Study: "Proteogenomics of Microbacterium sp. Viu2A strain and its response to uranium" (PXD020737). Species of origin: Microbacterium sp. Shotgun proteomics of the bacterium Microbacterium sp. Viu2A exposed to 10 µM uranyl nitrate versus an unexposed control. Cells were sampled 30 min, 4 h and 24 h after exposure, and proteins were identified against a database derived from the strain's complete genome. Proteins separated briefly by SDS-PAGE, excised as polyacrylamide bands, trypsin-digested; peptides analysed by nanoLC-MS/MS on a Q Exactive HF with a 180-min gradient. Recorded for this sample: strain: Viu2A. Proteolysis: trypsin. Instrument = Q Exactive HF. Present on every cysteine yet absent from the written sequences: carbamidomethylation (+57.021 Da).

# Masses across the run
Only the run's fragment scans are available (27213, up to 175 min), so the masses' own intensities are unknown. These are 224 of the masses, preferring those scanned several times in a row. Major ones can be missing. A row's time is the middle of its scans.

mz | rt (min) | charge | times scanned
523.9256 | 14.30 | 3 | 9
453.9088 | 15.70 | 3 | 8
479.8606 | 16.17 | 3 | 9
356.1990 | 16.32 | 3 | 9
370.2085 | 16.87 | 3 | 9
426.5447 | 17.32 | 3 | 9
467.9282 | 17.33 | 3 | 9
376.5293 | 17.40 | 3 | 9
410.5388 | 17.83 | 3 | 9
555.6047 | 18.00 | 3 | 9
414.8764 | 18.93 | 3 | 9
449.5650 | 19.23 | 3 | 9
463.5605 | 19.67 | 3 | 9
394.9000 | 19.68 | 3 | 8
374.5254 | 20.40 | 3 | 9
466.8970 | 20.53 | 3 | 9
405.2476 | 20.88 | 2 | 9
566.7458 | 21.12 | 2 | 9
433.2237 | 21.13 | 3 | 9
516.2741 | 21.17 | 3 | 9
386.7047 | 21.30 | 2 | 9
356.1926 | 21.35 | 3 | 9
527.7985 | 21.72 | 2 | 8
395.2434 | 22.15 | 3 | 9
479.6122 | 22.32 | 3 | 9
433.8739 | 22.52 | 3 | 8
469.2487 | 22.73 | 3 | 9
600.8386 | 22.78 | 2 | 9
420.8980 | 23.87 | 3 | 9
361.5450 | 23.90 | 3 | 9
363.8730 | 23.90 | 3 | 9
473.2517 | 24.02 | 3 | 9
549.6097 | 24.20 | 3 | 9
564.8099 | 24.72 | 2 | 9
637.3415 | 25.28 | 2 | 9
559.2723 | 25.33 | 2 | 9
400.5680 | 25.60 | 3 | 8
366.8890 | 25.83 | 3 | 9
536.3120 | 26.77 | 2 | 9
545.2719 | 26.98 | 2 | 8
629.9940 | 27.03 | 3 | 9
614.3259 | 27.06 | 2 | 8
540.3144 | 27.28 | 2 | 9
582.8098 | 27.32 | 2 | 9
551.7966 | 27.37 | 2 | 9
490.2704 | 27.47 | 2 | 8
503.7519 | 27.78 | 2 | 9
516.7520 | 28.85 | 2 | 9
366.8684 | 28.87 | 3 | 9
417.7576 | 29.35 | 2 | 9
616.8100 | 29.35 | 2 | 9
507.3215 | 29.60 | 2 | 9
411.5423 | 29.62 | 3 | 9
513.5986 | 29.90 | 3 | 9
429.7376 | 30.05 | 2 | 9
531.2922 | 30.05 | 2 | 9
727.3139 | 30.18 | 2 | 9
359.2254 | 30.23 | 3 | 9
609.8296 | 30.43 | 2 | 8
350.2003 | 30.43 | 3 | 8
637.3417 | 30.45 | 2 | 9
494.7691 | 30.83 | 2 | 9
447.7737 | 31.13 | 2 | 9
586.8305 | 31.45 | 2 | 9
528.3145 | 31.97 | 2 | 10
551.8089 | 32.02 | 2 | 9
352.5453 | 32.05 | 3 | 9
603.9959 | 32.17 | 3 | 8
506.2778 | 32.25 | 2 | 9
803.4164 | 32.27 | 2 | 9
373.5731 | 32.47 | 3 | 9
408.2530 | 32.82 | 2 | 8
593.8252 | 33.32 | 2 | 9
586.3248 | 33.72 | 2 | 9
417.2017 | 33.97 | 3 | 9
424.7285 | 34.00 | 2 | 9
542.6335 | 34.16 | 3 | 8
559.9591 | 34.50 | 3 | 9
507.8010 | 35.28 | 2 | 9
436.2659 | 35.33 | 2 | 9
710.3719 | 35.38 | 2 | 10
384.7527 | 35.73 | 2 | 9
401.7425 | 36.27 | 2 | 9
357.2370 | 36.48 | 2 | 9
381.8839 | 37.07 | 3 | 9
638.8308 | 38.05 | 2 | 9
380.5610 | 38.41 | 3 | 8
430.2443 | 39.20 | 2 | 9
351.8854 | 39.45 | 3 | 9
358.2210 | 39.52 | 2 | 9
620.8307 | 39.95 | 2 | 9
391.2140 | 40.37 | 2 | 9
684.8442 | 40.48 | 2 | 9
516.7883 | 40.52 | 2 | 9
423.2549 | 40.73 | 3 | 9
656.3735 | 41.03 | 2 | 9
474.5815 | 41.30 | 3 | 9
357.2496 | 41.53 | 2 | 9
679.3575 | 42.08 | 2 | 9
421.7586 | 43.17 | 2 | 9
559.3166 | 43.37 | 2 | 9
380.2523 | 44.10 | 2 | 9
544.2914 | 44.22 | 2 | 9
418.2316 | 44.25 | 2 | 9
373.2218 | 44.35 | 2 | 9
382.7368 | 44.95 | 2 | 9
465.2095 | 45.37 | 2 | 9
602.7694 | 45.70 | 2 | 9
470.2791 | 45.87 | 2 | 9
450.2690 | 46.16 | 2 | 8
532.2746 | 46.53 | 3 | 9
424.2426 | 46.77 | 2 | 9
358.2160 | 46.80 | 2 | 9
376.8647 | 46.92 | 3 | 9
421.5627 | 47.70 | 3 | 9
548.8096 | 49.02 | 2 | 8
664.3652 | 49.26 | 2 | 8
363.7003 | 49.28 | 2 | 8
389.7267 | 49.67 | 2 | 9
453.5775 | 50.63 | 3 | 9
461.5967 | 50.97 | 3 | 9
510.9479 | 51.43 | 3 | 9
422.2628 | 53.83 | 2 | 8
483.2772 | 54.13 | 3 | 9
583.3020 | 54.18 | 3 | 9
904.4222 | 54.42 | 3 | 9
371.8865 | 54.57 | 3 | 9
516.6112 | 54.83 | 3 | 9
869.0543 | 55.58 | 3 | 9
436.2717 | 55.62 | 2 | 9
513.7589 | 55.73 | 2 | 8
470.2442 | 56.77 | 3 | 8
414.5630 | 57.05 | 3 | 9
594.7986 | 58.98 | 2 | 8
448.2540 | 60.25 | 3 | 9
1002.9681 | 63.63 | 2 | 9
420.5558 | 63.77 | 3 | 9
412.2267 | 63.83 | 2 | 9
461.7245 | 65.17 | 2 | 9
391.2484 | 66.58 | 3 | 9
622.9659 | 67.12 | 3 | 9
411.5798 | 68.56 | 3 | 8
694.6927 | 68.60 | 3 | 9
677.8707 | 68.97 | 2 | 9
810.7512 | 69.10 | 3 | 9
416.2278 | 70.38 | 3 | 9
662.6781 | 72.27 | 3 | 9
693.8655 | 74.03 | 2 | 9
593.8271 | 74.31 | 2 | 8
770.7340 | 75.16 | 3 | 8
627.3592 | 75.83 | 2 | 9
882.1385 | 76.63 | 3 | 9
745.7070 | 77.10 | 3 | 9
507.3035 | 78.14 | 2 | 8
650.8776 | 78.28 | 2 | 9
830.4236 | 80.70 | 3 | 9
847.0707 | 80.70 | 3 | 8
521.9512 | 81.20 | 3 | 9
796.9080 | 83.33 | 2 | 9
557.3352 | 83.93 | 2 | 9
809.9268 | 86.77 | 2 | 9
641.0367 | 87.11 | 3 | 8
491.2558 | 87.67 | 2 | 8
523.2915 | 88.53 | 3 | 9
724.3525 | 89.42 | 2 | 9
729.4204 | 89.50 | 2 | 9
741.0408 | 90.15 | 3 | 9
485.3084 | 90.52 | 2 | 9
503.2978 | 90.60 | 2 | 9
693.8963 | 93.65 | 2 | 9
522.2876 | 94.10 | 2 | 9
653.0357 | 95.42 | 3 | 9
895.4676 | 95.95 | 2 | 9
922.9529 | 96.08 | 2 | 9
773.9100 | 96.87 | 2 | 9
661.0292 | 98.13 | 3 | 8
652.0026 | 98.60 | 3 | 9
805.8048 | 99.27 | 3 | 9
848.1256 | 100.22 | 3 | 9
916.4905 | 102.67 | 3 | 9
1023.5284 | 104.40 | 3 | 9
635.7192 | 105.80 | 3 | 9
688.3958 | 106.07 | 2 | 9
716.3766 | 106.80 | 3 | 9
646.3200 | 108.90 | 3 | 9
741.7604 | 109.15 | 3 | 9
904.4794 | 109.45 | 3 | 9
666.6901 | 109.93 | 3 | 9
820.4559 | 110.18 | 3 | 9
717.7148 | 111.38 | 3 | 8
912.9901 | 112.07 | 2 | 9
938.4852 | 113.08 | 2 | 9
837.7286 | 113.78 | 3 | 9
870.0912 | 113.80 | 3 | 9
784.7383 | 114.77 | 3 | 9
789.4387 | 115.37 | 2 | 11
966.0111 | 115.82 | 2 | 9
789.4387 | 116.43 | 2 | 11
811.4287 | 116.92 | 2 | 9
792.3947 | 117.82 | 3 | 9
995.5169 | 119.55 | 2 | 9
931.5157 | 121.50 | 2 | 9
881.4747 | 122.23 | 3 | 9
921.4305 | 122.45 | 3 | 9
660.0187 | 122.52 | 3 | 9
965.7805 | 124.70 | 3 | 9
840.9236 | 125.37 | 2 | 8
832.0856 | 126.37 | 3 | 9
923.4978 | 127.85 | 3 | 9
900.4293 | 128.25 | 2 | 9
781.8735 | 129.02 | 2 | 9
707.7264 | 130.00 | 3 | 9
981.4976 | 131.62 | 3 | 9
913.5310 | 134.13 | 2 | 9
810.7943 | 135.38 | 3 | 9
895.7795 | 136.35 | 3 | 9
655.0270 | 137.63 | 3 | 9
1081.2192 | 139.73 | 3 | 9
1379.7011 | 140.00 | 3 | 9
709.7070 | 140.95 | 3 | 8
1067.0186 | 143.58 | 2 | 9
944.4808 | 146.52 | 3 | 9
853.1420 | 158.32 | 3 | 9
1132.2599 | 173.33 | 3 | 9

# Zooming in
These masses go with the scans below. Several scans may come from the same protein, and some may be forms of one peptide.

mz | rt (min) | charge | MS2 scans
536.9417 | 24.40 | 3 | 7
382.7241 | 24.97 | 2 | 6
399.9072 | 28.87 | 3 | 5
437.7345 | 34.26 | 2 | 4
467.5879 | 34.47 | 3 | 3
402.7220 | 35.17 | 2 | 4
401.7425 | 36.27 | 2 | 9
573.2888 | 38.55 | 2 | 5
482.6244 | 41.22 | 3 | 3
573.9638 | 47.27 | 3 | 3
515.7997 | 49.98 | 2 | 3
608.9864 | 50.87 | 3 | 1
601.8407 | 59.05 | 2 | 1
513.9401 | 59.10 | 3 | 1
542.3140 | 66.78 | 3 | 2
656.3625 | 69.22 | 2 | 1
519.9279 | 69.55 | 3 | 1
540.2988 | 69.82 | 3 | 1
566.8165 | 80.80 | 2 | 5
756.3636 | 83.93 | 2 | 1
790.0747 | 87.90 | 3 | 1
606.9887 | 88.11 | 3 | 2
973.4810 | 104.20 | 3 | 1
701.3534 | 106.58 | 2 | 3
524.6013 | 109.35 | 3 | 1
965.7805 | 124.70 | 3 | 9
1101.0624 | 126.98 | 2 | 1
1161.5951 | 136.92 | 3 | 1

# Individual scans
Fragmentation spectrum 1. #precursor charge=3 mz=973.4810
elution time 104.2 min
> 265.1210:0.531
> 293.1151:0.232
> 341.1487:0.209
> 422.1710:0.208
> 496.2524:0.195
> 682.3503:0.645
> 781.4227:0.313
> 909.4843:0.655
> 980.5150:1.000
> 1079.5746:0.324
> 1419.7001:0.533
Ranking:
#1 EYFATFTDKPIADPNEVAQVSVSFSR: 90%
Fragment ions:
  496.2524 y4+
  682.3503 y6+
  781.4227 y7+
  909.4843 y8+
  980.5150 y9+
  1079.5746 y10+
  1419.7001 y13+
  293.1151 b2+
  422.1710 b3-H2O+
  265.1210 a2+
  341.1487 PNE internal

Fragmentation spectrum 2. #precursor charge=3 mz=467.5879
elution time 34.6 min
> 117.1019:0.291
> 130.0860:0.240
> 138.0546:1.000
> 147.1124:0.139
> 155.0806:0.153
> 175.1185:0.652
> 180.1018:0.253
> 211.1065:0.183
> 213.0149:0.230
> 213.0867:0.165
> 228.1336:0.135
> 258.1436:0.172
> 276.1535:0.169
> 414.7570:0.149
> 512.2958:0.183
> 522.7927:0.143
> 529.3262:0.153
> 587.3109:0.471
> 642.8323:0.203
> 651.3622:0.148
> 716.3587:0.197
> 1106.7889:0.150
Ranking:
#1 VQETDLSVPTRR: 90%
Fragment ions:
  175.1185 y1+
  529.3262 y4+
  414.7570 y7++
  522.7927 y9++
  587.3109 y10++
  228.1336 b2+
  512.2958 y4-NH3+
  642.8323 y11-NH3++
  211.1065 b2-NH3+

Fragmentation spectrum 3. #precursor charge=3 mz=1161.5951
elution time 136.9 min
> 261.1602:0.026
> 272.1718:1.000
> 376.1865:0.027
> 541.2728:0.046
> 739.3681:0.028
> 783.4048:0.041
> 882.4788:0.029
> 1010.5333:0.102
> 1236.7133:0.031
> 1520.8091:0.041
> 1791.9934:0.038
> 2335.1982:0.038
Ranking:
#1 FLDTGETLTDDDLAAIAANDAILLGAVGGKPGDPR: 90%
Fragment ions:
  272.1718 y2+
  541.2728 y5+
  783.4048 y8+
  882.4788 y9+
  1010.5333 y11+
  1236.7133 y13+
  1791.9934 y19+
  261.1602 b2+
  376.1865 b3+

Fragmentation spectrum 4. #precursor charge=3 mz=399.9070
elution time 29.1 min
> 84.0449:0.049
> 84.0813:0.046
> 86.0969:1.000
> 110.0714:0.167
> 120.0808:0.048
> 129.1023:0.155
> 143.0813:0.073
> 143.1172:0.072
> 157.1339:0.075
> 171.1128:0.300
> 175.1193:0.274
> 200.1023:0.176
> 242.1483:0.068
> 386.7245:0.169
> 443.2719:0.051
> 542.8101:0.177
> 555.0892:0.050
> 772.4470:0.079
Ranking:
#1 LGAAIAATTPRR: 99%
Fragment ions:
  175.1193 y1+
  772.4470 y7+
  386.7245 y7++
  443.2719 y8++
  542.8101 y11++
  171.1128 b2+
  242.1483 b3+
  143.1172 a2+
  143.0813 AA internal
  200.1023 GAA internal
  86.0969 imm L/I

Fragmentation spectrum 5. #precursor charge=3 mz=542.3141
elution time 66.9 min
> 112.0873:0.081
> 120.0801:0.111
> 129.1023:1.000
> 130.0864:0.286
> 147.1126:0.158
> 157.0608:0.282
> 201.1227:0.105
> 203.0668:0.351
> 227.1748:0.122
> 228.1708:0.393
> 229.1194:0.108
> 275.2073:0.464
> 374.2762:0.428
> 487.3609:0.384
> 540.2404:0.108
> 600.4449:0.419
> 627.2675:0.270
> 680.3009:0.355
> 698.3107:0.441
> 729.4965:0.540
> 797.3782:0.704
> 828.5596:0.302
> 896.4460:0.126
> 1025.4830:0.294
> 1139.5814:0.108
Ranking:
#1 SDSLHSAVVEIIVKK: 99%
Fragment ions:
  147.1126 y1+
  275.2073 y2+
  374.2762 y3+
  487.3609 y4+
  600.4449 y5+
  828.5596 y7+
  203.0668 b2+
  540.2404 b5+
  627.2675 b6+
  698.3107 b7+
  797.3782 b8+
  896.4460 b9+
  1025.4830 b10+
  129.1023 y1-H2O+
  130.0864 y1-NH3+
  680.3009 b7-H2O+
  201.1227 SL internal
  227.1748 II internal
  228.1708 VK internal
  229.1194 VE internal

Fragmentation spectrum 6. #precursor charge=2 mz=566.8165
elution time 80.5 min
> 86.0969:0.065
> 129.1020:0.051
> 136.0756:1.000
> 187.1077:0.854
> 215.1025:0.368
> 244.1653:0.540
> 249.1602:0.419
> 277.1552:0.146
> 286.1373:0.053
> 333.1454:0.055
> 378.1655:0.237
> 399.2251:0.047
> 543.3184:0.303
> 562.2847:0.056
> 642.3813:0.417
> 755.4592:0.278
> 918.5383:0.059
Ranking:
#1 DVYIVGELPK: 99%
Fragment ions:
  244.1653 y2+
  543.3184 y5+
  642.3813 y6+
  755.4592 y7+
  215.1025 b2+
  378.1655 b3+
  129.1020 y1-H2O+
  187.1077 a2+
  249.1602 YI-CO internal
  277.1552 YI internal
  286.1373 VGE internal
  399.2251 IVGE internal
  86.0969 imm L/I
  136.0756 imm Y

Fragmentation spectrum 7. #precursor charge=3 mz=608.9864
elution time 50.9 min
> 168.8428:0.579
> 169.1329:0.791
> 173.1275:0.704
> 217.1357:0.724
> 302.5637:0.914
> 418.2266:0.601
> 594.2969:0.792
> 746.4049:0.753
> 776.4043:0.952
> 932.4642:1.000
Ranking:
#1 SIHAGQVTVADGSALAAEK: 60%
Fragment ions:
  418.2266 y4+
  746.4049 y8+
  932.4642 y10+
  594.2969 b6+
  776.4043 b8-H2O+
  173.1275 a2+

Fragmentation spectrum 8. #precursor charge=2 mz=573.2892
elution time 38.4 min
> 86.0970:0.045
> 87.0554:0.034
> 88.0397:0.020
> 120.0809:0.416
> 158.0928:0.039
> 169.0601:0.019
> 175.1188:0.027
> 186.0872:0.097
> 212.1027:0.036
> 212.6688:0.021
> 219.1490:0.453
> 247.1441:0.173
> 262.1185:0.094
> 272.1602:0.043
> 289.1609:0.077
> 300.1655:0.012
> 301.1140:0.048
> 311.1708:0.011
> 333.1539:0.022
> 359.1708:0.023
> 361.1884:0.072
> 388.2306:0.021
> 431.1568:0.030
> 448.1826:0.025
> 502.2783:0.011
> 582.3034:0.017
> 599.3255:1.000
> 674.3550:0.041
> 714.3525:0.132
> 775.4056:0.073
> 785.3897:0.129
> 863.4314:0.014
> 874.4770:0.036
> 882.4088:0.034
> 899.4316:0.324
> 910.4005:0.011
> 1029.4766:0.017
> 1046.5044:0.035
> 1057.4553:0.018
Ranking:
#1 VFNADPNVGGR: 99%
Fragment ions:
  175.1188 y1+
  289.1609 y3+
  388.2306 y4+
  502.2783 y5+
  599.3255 y6+
  300.1655 y6++
  714.3525 y7+
  785.3897 y8+
  899.4316 y9+
  1046.5044 y10+
  247.1441 b2+
  361.1884 b3+
  158.0928 y1-NH3+
  582.3034 y6-NH3+
  882.4088 y9-NH3+
  1029.4766 y10-NH3+
  219.1490 a2+
  186.0872 NA internal
  212.1027 PN internal
  262.1185 FN internal
  301.1140 NAD internal
  311.1708 PNV internal
  333.1539 FNA internal
  448.1826 FNAD internal
  87.0554 imm N
  88.0397 imm D
  120.0809 imm F

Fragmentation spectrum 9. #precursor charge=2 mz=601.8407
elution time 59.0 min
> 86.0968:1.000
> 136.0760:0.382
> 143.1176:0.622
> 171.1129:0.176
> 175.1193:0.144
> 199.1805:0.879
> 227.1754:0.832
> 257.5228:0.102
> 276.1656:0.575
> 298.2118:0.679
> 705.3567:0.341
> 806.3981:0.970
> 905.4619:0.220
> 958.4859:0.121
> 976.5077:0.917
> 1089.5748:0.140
Ranking:
#1 ILAVTSLNDTR: 99%
Fragment ions:
  175.1193 y1+
  276.1656 y2+
  705.3567 y6+
  806.3981 y7+
  905.4619 y8+
  976.5077 y9+
  1089.5748 y10+
  227.1754 b2+
  298.2118 b3+
  958.4859 y9-H2O+
  199.1805 a2+
  143.1176 AV-CO internal
  171.1129 AV internal
  86.0968 imm L/I

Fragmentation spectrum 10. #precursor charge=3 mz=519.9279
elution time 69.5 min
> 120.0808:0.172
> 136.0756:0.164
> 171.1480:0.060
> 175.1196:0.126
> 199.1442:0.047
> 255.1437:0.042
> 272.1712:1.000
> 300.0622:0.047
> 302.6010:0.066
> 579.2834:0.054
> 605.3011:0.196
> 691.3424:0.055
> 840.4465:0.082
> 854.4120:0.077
Ranking:
#1 VGKDFSGYVAFDPR: 90%
Fragment ions:
  175.1196 y1+
  272.1712 y2+
  605.3011 y5+
  691.3424 b7+
  854.4120 b8+
  255.1437 y2-NH3+
  120.0808 imm F
  136.0756 imm Y

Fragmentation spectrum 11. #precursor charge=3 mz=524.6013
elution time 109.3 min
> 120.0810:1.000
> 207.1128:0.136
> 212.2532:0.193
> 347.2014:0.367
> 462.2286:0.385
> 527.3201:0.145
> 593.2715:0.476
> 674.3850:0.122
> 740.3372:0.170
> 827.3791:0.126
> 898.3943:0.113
Ranking:
#1 KIGDLFASFMDTAR: 99%
Fragment ions:
  347.2014 y3+
  462.2286 y4+
  593.2715 y5+
  740.3372 y6+
  827.3791 y7+
  898.3943 y8+
  527.3201 b5+
  674.3850 b6+
  120.0810 imm F

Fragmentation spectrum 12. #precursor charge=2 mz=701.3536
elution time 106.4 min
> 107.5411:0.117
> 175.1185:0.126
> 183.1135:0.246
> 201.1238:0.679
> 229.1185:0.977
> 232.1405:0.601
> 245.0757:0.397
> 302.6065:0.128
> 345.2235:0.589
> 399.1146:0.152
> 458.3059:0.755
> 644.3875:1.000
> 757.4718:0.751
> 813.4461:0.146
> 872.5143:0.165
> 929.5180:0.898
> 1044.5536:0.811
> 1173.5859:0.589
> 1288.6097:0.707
Ranking:
#1 LDEDGDLWLLGR: 99%
Fragment ions:
  175.1185 y1+
  232.1405 y2+
  345.2235 y3+
  458.3059 y4+
  644.3875 y5+
  757.4718 y6+
  929.5180 y8+
  1044.5536 y9+
  1173.5859 y10+
  1288.6097 y11+
  229.1185 b2+
  201.1238 a2+
  245.0757 DE internal

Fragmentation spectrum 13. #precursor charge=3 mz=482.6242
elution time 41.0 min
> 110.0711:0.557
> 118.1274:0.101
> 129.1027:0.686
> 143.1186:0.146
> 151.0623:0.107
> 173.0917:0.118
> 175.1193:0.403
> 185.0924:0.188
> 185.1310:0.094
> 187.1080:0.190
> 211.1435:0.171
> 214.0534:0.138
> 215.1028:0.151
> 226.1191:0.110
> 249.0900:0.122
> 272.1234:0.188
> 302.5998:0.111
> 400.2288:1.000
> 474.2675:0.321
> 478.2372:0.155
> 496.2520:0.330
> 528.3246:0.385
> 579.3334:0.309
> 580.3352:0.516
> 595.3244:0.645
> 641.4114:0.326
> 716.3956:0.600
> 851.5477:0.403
Ranking:
#1 HGTTVVPLIKPGAR: 90%
Fragment ions:
  175.1193 y1+
  400.2288 y4+
  528.3246 y5+
  641.4114 y6+
  851.5477 y8+
  496.2520 b5+
  595.3244 b6+
  478.2372 b5-H2O+
  211.1435 PL internal
  226.1191 PGA internal
  110.0711 imm H

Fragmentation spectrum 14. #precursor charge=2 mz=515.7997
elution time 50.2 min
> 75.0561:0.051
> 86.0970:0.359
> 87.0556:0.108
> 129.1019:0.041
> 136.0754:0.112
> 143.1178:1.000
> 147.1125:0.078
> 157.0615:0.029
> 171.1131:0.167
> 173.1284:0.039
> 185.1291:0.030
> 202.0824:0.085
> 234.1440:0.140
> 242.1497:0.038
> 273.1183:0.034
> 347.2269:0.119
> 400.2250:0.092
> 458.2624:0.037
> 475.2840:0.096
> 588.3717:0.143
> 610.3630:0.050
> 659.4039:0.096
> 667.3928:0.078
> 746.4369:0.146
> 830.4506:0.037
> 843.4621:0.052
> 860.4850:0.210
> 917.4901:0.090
Ranking:
#1 GINSALQLSK: 99%
Fragment ions:
  147.1125 y1+
  234.1440 y2+
  347.2269 y3+
  475.2840 y4+
  588.3717 y5+
  659.4039 y6+
  746.4369 y7+
  860.4850 y8+
  171.1131 b2+
  129.1019 y1-H2O+
  458.2624 y4-NH3+
  843.4621 y8-NH3+
  143.1178 a2+
  185.1291 AL internal
  202.0824 NS internal
  242.1497 LQ internal
  273.1183 NSA internal
  86.0970 imm L/I
  87.0556 imm N

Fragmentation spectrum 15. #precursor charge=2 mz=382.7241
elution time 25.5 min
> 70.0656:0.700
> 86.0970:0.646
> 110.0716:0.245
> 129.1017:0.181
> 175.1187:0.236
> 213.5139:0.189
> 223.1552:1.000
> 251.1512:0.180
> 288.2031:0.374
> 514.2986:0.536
Ranking:
#1 KFLSGGR: 35%
Fragment ions:
  175.1187 y1+
  86.0970 imm L/I

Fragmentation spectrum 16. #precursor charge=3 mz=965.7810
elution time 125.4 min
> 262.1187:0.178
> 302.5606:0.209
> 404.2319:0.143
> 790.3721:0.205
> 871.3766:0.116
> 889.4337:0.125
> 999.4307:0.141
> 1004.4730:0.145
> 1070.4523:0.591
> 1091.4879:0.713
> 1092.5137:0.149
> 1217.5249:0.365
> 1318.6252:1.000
Ranking:
#1 GDFDHVAEQAFFNVGGISDVEEQWAK: 90%
Fragment ions:
  404.2319 y3+
  790.3721 y6+
  889.4337 y7+
  1004.4730 y8+
  1091.4879 y9+
  1318.6252 y12+
  999.4307 b9+
  1070.4523 b10+
  1217.5249 b11+
  262.1187 FN internal

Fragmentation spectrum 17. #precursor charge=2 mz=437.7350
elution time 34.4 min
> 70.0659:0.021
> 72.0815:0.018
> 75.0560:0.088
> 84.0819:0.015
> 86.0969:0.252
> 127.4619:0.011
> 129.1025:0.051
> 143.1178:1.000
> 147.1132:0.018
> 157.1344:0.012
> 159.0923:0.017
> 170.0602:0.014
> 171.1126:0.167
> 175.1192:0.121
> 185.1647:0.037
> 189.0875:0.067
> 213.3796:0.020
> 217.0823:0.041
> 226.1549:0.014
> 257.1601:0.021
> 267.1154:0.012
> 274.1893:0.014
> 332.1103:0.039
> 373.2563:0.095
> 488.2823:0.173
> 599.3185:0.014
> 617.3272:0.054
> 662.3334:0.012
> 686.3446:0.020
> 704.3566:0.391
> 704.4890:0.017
Ranking:
#1 GISEDVVR: 99%
Fragment ions:
  175.1192 y1+
  274.1893 y2+
  373.2563 y3+
  488.2823 y4+
  617.3272 y5+
  704.3566 y6+
  171.1126 b2+
  257.1601 y2-NH3+
  599.3185 y5-H2O+
  686.3446 y6-H2O+
  143.1178 a2+
  189.0875 SE-CO internal
  217.0823 SE internal
  332.1103 SED internal
  72.0815 imm V
  86.0969 imm L/I

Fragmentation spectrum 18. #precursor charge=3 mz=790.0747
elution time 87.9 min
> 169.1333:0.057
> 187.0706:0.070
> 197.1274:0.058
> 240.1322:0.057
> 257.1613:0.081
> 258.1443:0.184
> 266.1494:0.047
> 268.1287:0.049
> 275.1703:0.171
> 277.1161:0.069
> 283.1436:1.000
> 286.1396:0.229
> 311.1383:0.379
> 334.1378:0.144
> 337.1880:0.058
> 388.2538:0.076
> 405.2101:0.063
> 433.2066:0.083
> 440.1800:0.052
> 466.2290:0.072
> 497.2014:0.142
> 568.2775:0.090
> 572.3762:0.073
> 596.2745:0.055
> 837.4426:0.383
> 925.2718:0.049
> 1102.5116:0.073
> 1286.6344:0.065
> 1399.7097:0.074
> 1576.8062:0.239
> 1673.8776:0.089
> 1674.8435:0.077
Ranking:
#1 YFEGVVPPAAEYTEKDLAIQK: 90%
Fragment ions:
  275.1703 y2+
  388.2538 y3+
  572.3762 y5+
  1576.8062 y14+
  1673.8776 y15+
  837.4426 y15++
  311.1383 b2+
  440.1800 b3+
  497.2014 b4+
  596.2745 b5+
  257.1613 y2-H2O+
  258.1443 y2-NH3+
  283.1436 a2+
  568.2775 a5+
  169.1333 VP-CO internal
  187.0706 EG internal
  197.1274 VP internal
  240.1322 PAA internal
  266.1494 PPA internal
  268.1287 EGV-H2O internal
  277.1161 FE internal
  286.1396 EGV internal
  334.1378 FEG internal
  337.1880 PPAA internal
  433.2066 FEGV internal
  466.2290 PPAAE internal

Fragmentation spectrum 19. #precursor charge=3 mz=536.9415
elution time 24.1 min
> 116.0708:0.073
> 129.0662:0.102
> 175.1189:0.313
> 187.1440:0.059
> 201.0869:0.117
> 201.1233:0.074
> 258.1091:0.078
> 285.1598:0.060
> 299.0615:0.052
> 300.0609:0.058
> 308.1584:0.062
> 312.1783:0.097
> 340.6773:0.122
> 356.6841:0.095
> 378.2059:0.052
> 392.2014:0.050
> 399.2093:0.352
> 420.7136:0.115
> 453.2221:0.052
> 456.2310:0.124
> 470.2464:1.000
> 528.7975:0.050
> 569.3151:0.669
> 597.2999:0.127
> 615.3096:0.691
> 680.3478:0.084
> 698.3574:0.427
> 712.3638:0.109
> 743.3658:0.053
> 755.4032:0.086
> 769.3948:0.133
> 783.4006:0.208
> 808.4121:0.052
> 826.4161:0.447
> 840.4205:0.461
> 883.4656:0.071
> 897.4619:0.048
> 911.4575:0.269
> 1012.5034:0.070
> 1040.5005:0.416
Ranking:
#1 TLREDPAGAEVASHR: 99%
Fragment ions:
  175.1189 y1+
  312.1783 y2+
  399.2093 y3+
  470.2464 y4+
  569.3151 y5+
  285.1598 y5++
  698.3574 y6+
  769.3948 y7+
  826.4161 y8+
  615.3096 b5+
  308.1584 b5++
  712.3638 b6+
  356.6841 b6++
  783.4006 b7+
  392.2014 b7++
  840.4205 b8+
  420.7136 b8++
  911.4575 b9+
  456.2310 b9++
  1040.5005 b10+
  453.2221 y4-NH3+
  680.3478 y6-H2O+
  340.6773 y6-H2O++
  808.4121 y8-H2O+
  597.2999 b5-H2O+
  187.1440 a2+
  755.4032 a7+
  883.4656 a9+
  1012.5034 a10+
  129.0662 AG internal
  201.0869 AE internal
  258.1091 GAE internal

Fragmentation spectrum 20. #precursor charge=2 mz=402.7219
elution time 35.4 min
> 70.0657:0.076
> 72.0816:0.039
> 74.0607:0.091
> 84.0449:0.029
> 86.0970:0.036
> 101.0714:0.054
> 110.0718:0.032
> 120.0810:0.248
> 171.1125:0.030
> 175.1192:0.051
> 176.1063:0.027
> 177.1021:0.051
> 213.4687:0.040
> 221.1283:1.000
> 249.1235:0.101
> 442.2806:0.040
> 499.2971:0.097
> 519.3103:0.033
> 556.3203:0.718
Ranking:
#1 TFGGPGIR: 99%
Fragment ions:
  175.1192 y1+
  442.2806 y4+
  499.2971 y5+
  556.3203 y6+
  249.1235 b2+
  74.0607 a1+
  221.1283 a2+
  171.1125 GI internal
  70.0657 imm P
  86.0970 imm L/I
  120.0810 imm F

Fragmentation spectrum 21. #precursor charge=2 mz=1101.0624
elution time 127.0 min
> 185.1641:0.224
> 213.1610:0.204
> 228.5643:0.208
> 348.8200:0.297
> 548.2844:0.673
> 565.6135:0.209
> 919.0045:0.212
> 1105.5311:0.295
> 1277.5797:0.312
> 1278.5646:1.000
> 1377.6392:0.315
Ranking:
#1 VLIANSNLVGDWANWPEFR: 60%
Fragment ions:
  548.2844 y4+
  1105.5311 y8+
  1277.5797 y10+
  213.1610 b2+
  185.1641 a2+

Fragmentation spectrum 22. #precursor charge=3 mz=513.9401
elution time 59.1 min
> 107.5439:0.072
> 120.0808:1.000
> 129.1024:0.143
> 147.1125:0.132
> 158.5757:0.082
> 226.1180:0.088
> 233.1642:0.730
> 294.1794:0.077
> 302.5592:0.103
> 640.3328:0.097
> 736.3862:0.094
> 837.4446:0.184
Ranking:
#1 FIAENKTELEAFK: 90%
Fragment ions:
  147.1125 y1+
  294.1794 y2+
  736.3862 y6+
  837.4446 y7+
  640.3328 y11++
  129.1024 y1-H2O+
  233.1642 a2+
  120.0808 imm F

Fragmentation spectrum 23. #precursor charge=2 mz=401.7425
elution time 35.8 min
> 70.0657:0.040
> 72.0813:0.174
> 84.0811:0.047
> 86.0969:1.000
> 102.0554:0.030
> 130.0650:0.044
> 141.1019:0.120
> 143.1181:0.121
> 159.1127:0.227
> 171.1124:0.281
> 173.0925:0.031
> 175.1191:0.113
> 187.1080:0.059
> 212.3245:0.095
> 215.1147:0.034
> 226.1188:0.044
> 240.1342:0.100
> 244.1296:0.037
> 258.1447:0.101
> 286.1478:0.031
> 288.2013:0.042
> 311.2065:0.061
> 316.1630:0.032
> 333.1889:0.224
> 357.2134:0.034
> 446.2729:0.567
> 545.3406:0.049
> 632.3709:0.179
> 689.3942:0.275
Ranking:
#1 LGSVLTGR: 99%
Fragment ions:
  175.1191 y1+
  333.1889 y3+
  446.2729 y4+
  545.3406 y5+
  632.3709 y6+
  689.3942 y7+
  171.1124 b2+
  258.1447 b3+
  357.2134 b4+
  215.1147 y2-NH3+
  316.1630 y3-NH3+
  240.1342 b3-H2O+
  143.1181 a2+
  159.1127 SV-CO internal
  187.1080 SV internal
  226.1188 GSV-H2O internal
  244.1296 GSV internal
  72.0813 imm V
  86.0969 imm L/I

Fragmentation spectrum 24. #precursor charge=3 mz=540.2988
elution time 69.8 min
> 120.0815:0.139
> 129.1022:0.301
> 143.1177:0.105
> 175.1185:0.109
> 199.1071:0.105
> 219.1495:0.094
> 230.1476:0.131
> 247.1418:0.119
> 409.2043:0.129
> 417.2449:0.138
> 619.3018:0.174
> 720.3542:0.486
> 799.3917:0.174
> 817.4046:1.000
Ranking:
#1 TKVFVNLPTSDLER: 90%
Fragment ions:
  175.1185 y1+
  417.2449 y3+
  619.3018 y5+
  720.3542 y6+
  817.4046 y7+
  409.2043 y7++
  230.1476 b2+
  799.3917 y7-H2O+
  199.1071 PT internal
  219.1495 VF-CO internal
  247.1418 VF internal
  120.0815 imm F

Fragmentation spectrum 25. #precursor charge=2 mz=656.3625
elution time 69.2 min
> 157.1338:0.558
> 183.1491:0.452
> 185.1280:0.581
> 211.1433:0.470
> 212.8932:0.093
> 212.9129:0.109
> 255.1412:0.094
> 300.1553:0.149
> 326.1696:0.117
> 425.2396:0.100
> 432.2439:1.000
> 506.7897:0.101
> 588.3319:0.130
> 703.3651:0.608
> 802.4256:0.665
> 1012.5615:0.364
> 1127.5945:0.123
Ranking:
#1 ALDPLVDGVPSTK: 99%
Fragment ions:
  432.2439 y4+
  588.3319 y6+
  703.3651 y7+
  802.4256 y8+
  1012.5615 y10+
  506.7897 y10++
  1127.5945 y11+
  185.1280 b2+
  300.1553 b3+
  157.1338 a2+
  183.1491 PL-CO internal
  211.1433 PL internal
  326.1696 LDP internal
  425.2396 DPLV internal

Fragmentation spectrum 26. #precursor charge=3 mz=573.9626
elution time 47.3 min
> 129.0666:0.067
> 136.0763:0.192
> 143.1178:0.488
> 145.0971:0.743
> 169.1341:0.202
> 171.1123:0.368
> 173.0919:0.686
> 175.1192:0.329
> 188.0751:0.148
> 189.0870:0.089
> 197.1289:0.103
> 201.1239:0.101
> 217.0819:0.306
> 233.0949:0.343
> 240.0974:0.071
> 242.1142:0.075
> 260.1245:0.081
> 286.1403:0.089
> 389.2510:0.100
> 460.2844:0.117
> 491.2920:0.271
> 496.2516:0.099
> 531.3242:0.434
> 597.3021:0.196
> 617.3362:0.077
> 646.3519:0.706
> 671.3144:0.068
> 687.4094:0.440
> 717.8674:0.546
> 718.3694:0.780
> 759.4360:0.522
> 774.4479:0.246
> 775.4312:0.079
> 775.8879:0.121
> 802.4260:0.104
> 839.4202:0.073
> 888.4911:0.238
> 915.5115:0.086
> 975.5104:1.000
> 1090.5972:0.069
Ranking:
#1 VADPVQRDEITSAYR: 90%
Fragment ions:
  175.1192 y1+
  496.2516 y4+
  597.3021 y5+
  839.4202 y7+
  717.8674 y12++
  171.1123 b2+
  286.1403 b3+
  143.1178 a2+
  136.0763 imm Y
  718.3694 y12++ 13C
Probable co-eluting peptide: TASELDAATLR, charge 2, m/z 574.30; its peaks: b2+ 173.0919, b3+ 260.1245, y3+ 389.2510, y4+ 460.2844, y5+ 531.3242, y6+ 646.3519, y7+ 759.4360, y9+ 975.5104

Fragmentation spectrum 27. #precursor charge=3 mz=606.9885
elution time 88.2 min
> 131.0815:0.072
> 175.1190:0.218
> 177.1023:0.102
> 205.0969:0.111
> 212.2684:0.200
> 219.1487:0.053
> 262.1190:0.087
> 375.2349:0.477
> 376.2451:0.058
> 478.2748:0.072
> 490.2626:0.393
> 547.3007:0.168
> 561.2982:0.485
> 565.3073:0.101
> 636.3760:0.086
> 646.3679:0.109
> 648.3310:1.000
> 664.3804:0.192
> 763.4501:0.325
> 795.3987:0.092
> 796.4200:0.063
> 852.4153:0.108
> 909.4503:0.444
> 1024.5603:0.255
Ranking:
#1 VGAIHSVVFGGFSADSLR: 85%
#2 IGAVHSVVFGGFSADSLR: 15%
Different peptides fit this precursor.
Fragment ions under the best match:
  175.1190 y1+
  375.2349 y3+
  490.2626 y4+
  561.2982 y5+
  648.3310 y6+
  795.3987 y7+
  852.4153 y8+
  909.4503 y9+
  796.4200 y15++
  478.2748 b5+
  565.3073 b6+
  664.3804 b7+
  763.4501 b8+
  1024.5603 b11+
  547.3007 b6-H2O+
  646.3679 b7-H2O+
  177.1023 FG-CO internal
  205.0969 FG internal
  262.1190 FGG internal

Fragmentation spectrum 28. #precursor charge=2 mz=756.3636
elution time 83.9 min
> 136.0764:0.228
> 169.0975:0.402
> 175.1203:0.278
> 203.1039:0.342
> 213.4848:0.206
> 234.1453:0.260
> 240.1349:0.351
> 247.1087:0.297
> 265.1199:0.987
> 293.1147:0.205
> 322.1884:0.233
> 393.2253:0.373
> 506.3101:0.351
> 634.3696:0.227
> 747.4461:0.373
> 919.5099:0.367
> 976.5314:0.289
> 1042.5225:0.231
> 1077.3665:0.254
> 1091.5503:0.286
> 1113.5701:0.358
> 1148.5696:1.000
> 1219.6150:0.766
Ranking: unidentified

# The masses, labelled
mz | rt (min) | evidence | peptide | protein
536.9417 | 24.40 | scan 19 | TLREDPAGAEVASHR | Proline--tRNA ligase (A0ACD4B1R3)
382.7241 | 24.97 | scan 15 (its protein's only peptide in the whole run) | KFLSGGR (only a guess) | Sugar ABC transporter permease (A0A147EWZ1), if the peptide is right (rests on one peptide)
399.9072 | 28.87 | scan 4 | LGAAIAATTPRR | pgi
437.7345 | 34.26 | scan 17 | GISEDVVR | Fe-S cluster assembly protein SufB (A0A4Y4BBX2)
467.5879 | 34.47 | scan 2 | VQETDLSVPTRR | S9 family peptidase (A0AAJ5SJN0)
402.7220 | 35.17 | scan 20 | TFGGPGIR | ATP-grasp domain-containing protein (A0A4Y4B6G9)
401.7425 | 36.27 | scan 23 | LGSVLTGR | 3-hydroxybenzoate 4-monooxygenase (A0AAD3ZYF2)
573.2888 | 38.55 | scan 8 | VFNADPNVGGR | pgi
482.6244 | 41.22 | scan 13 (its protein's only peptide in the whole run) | HGTTVVPLIKPGAR | Dehydrogenase (A0ACD4B4B5) (rests on one peptide)
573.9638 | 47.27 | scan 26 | VADPVQRDEITSAYR | Class I SAM-dependent methyltransferase (A0AAJ5SHE0)
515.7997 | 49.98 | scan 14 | GINSALQLSK | nrdE
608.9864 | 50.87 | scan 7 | SIHAGQVTVADGSALAAEK (uncertain) | hutU, if the peptide is right
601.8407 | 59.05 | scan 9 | ILAVTSLNDTR | S9 family peptidase (A0AAJ5SJN0)
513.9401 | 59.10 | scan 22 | FIAENKTELEAFK | Uncharacterized protein (A0ACD4BA39)
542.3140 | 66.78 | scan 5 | SDSLHSAVVEIIVKK | Fe-S cluster assembly protein SufB (A0A4Y4BBX2)
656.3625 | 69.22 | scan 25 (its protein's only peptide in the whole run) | ALDPLVDGVPSTK | hisB (rests on one peptide)
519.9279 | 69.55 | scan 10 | VGKDFSGYVAFDPR | DUF427 domain-containing protein (A0AAD3X1X7)
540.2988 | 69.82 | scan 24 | TKVFVNLPTSDLER | Glyoxalase (A0A4Y4BAB7)
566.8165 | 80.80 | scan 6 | DVYIVGELPK | acsA
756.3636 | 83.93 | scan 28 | unknown | -
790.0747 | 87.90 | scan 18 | YFEGVVPPAAEYTEKDLAIQK | metG
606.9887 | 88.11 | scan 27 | VGAIHSVVFGGFSADSLR | acsA
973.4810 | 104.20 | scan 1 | EYFATFTDKPIADPNEVAQVSVSFSR | Glyoxalase (A0A4Y4BAB7)
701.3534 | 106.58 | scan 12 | LDEDGDLWLLGR | acsA
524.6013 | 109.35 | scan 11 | KIGDLFASFMDTAR | Peptidase M13 (A0AAD3X4Q1)
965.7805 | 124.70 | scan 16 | GDFDHVAEQAFFNVGGISDVEEQWAK | atpD
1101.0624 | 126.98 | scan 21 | VLIANSNLVGDWANWPEFR (uncertain) | hutU, if the peptide is right
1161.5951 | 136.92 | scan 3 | FLDTGETLTDDDLAAIAANDAILLGAVGGKPGDPR | leuB

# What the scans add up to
- Scans 1 and 24: 2 peptides of Glyoxalase (MLI01_22550, A0A4Y4BAB7, Microbacterium maritypicum). These scans cover residues 2-15 and 53-78 of its 145 residues.
- Scans 2 and 9: 2 peptides of S9 family peptidase (PWF71_09785, A0AAJ5SJN0, Microbacterium maritypicum). These scans cover residues 69-80 and 629-639 of its 699 residues.
- Scans 4 and 8: 2 peptides of Glucose-6-phosphate isomerase (pgi, A0A4Y4BCR0, Microbacterium maritypicum). These scans cover residues 184-194 and 239-250 of its 535 residues.
- Scans 5 and 17: 2 peptides of Fe-S cluster assembly protein SufB (MLI01_27390, A0A4Y4BBX2, Microbacterium maritypicum). These scans cover residues 34-41 and 245-259 of its 472 residues.
- Scans 6, 12 and 27: 3 peptides of Acetyl-coenzyme A synthetase (acsA, A0A4Y4B1X9, Microbacterium maritypicum). These scans cover residues 157-174, 512-523 and 606-615 of its 655 residues.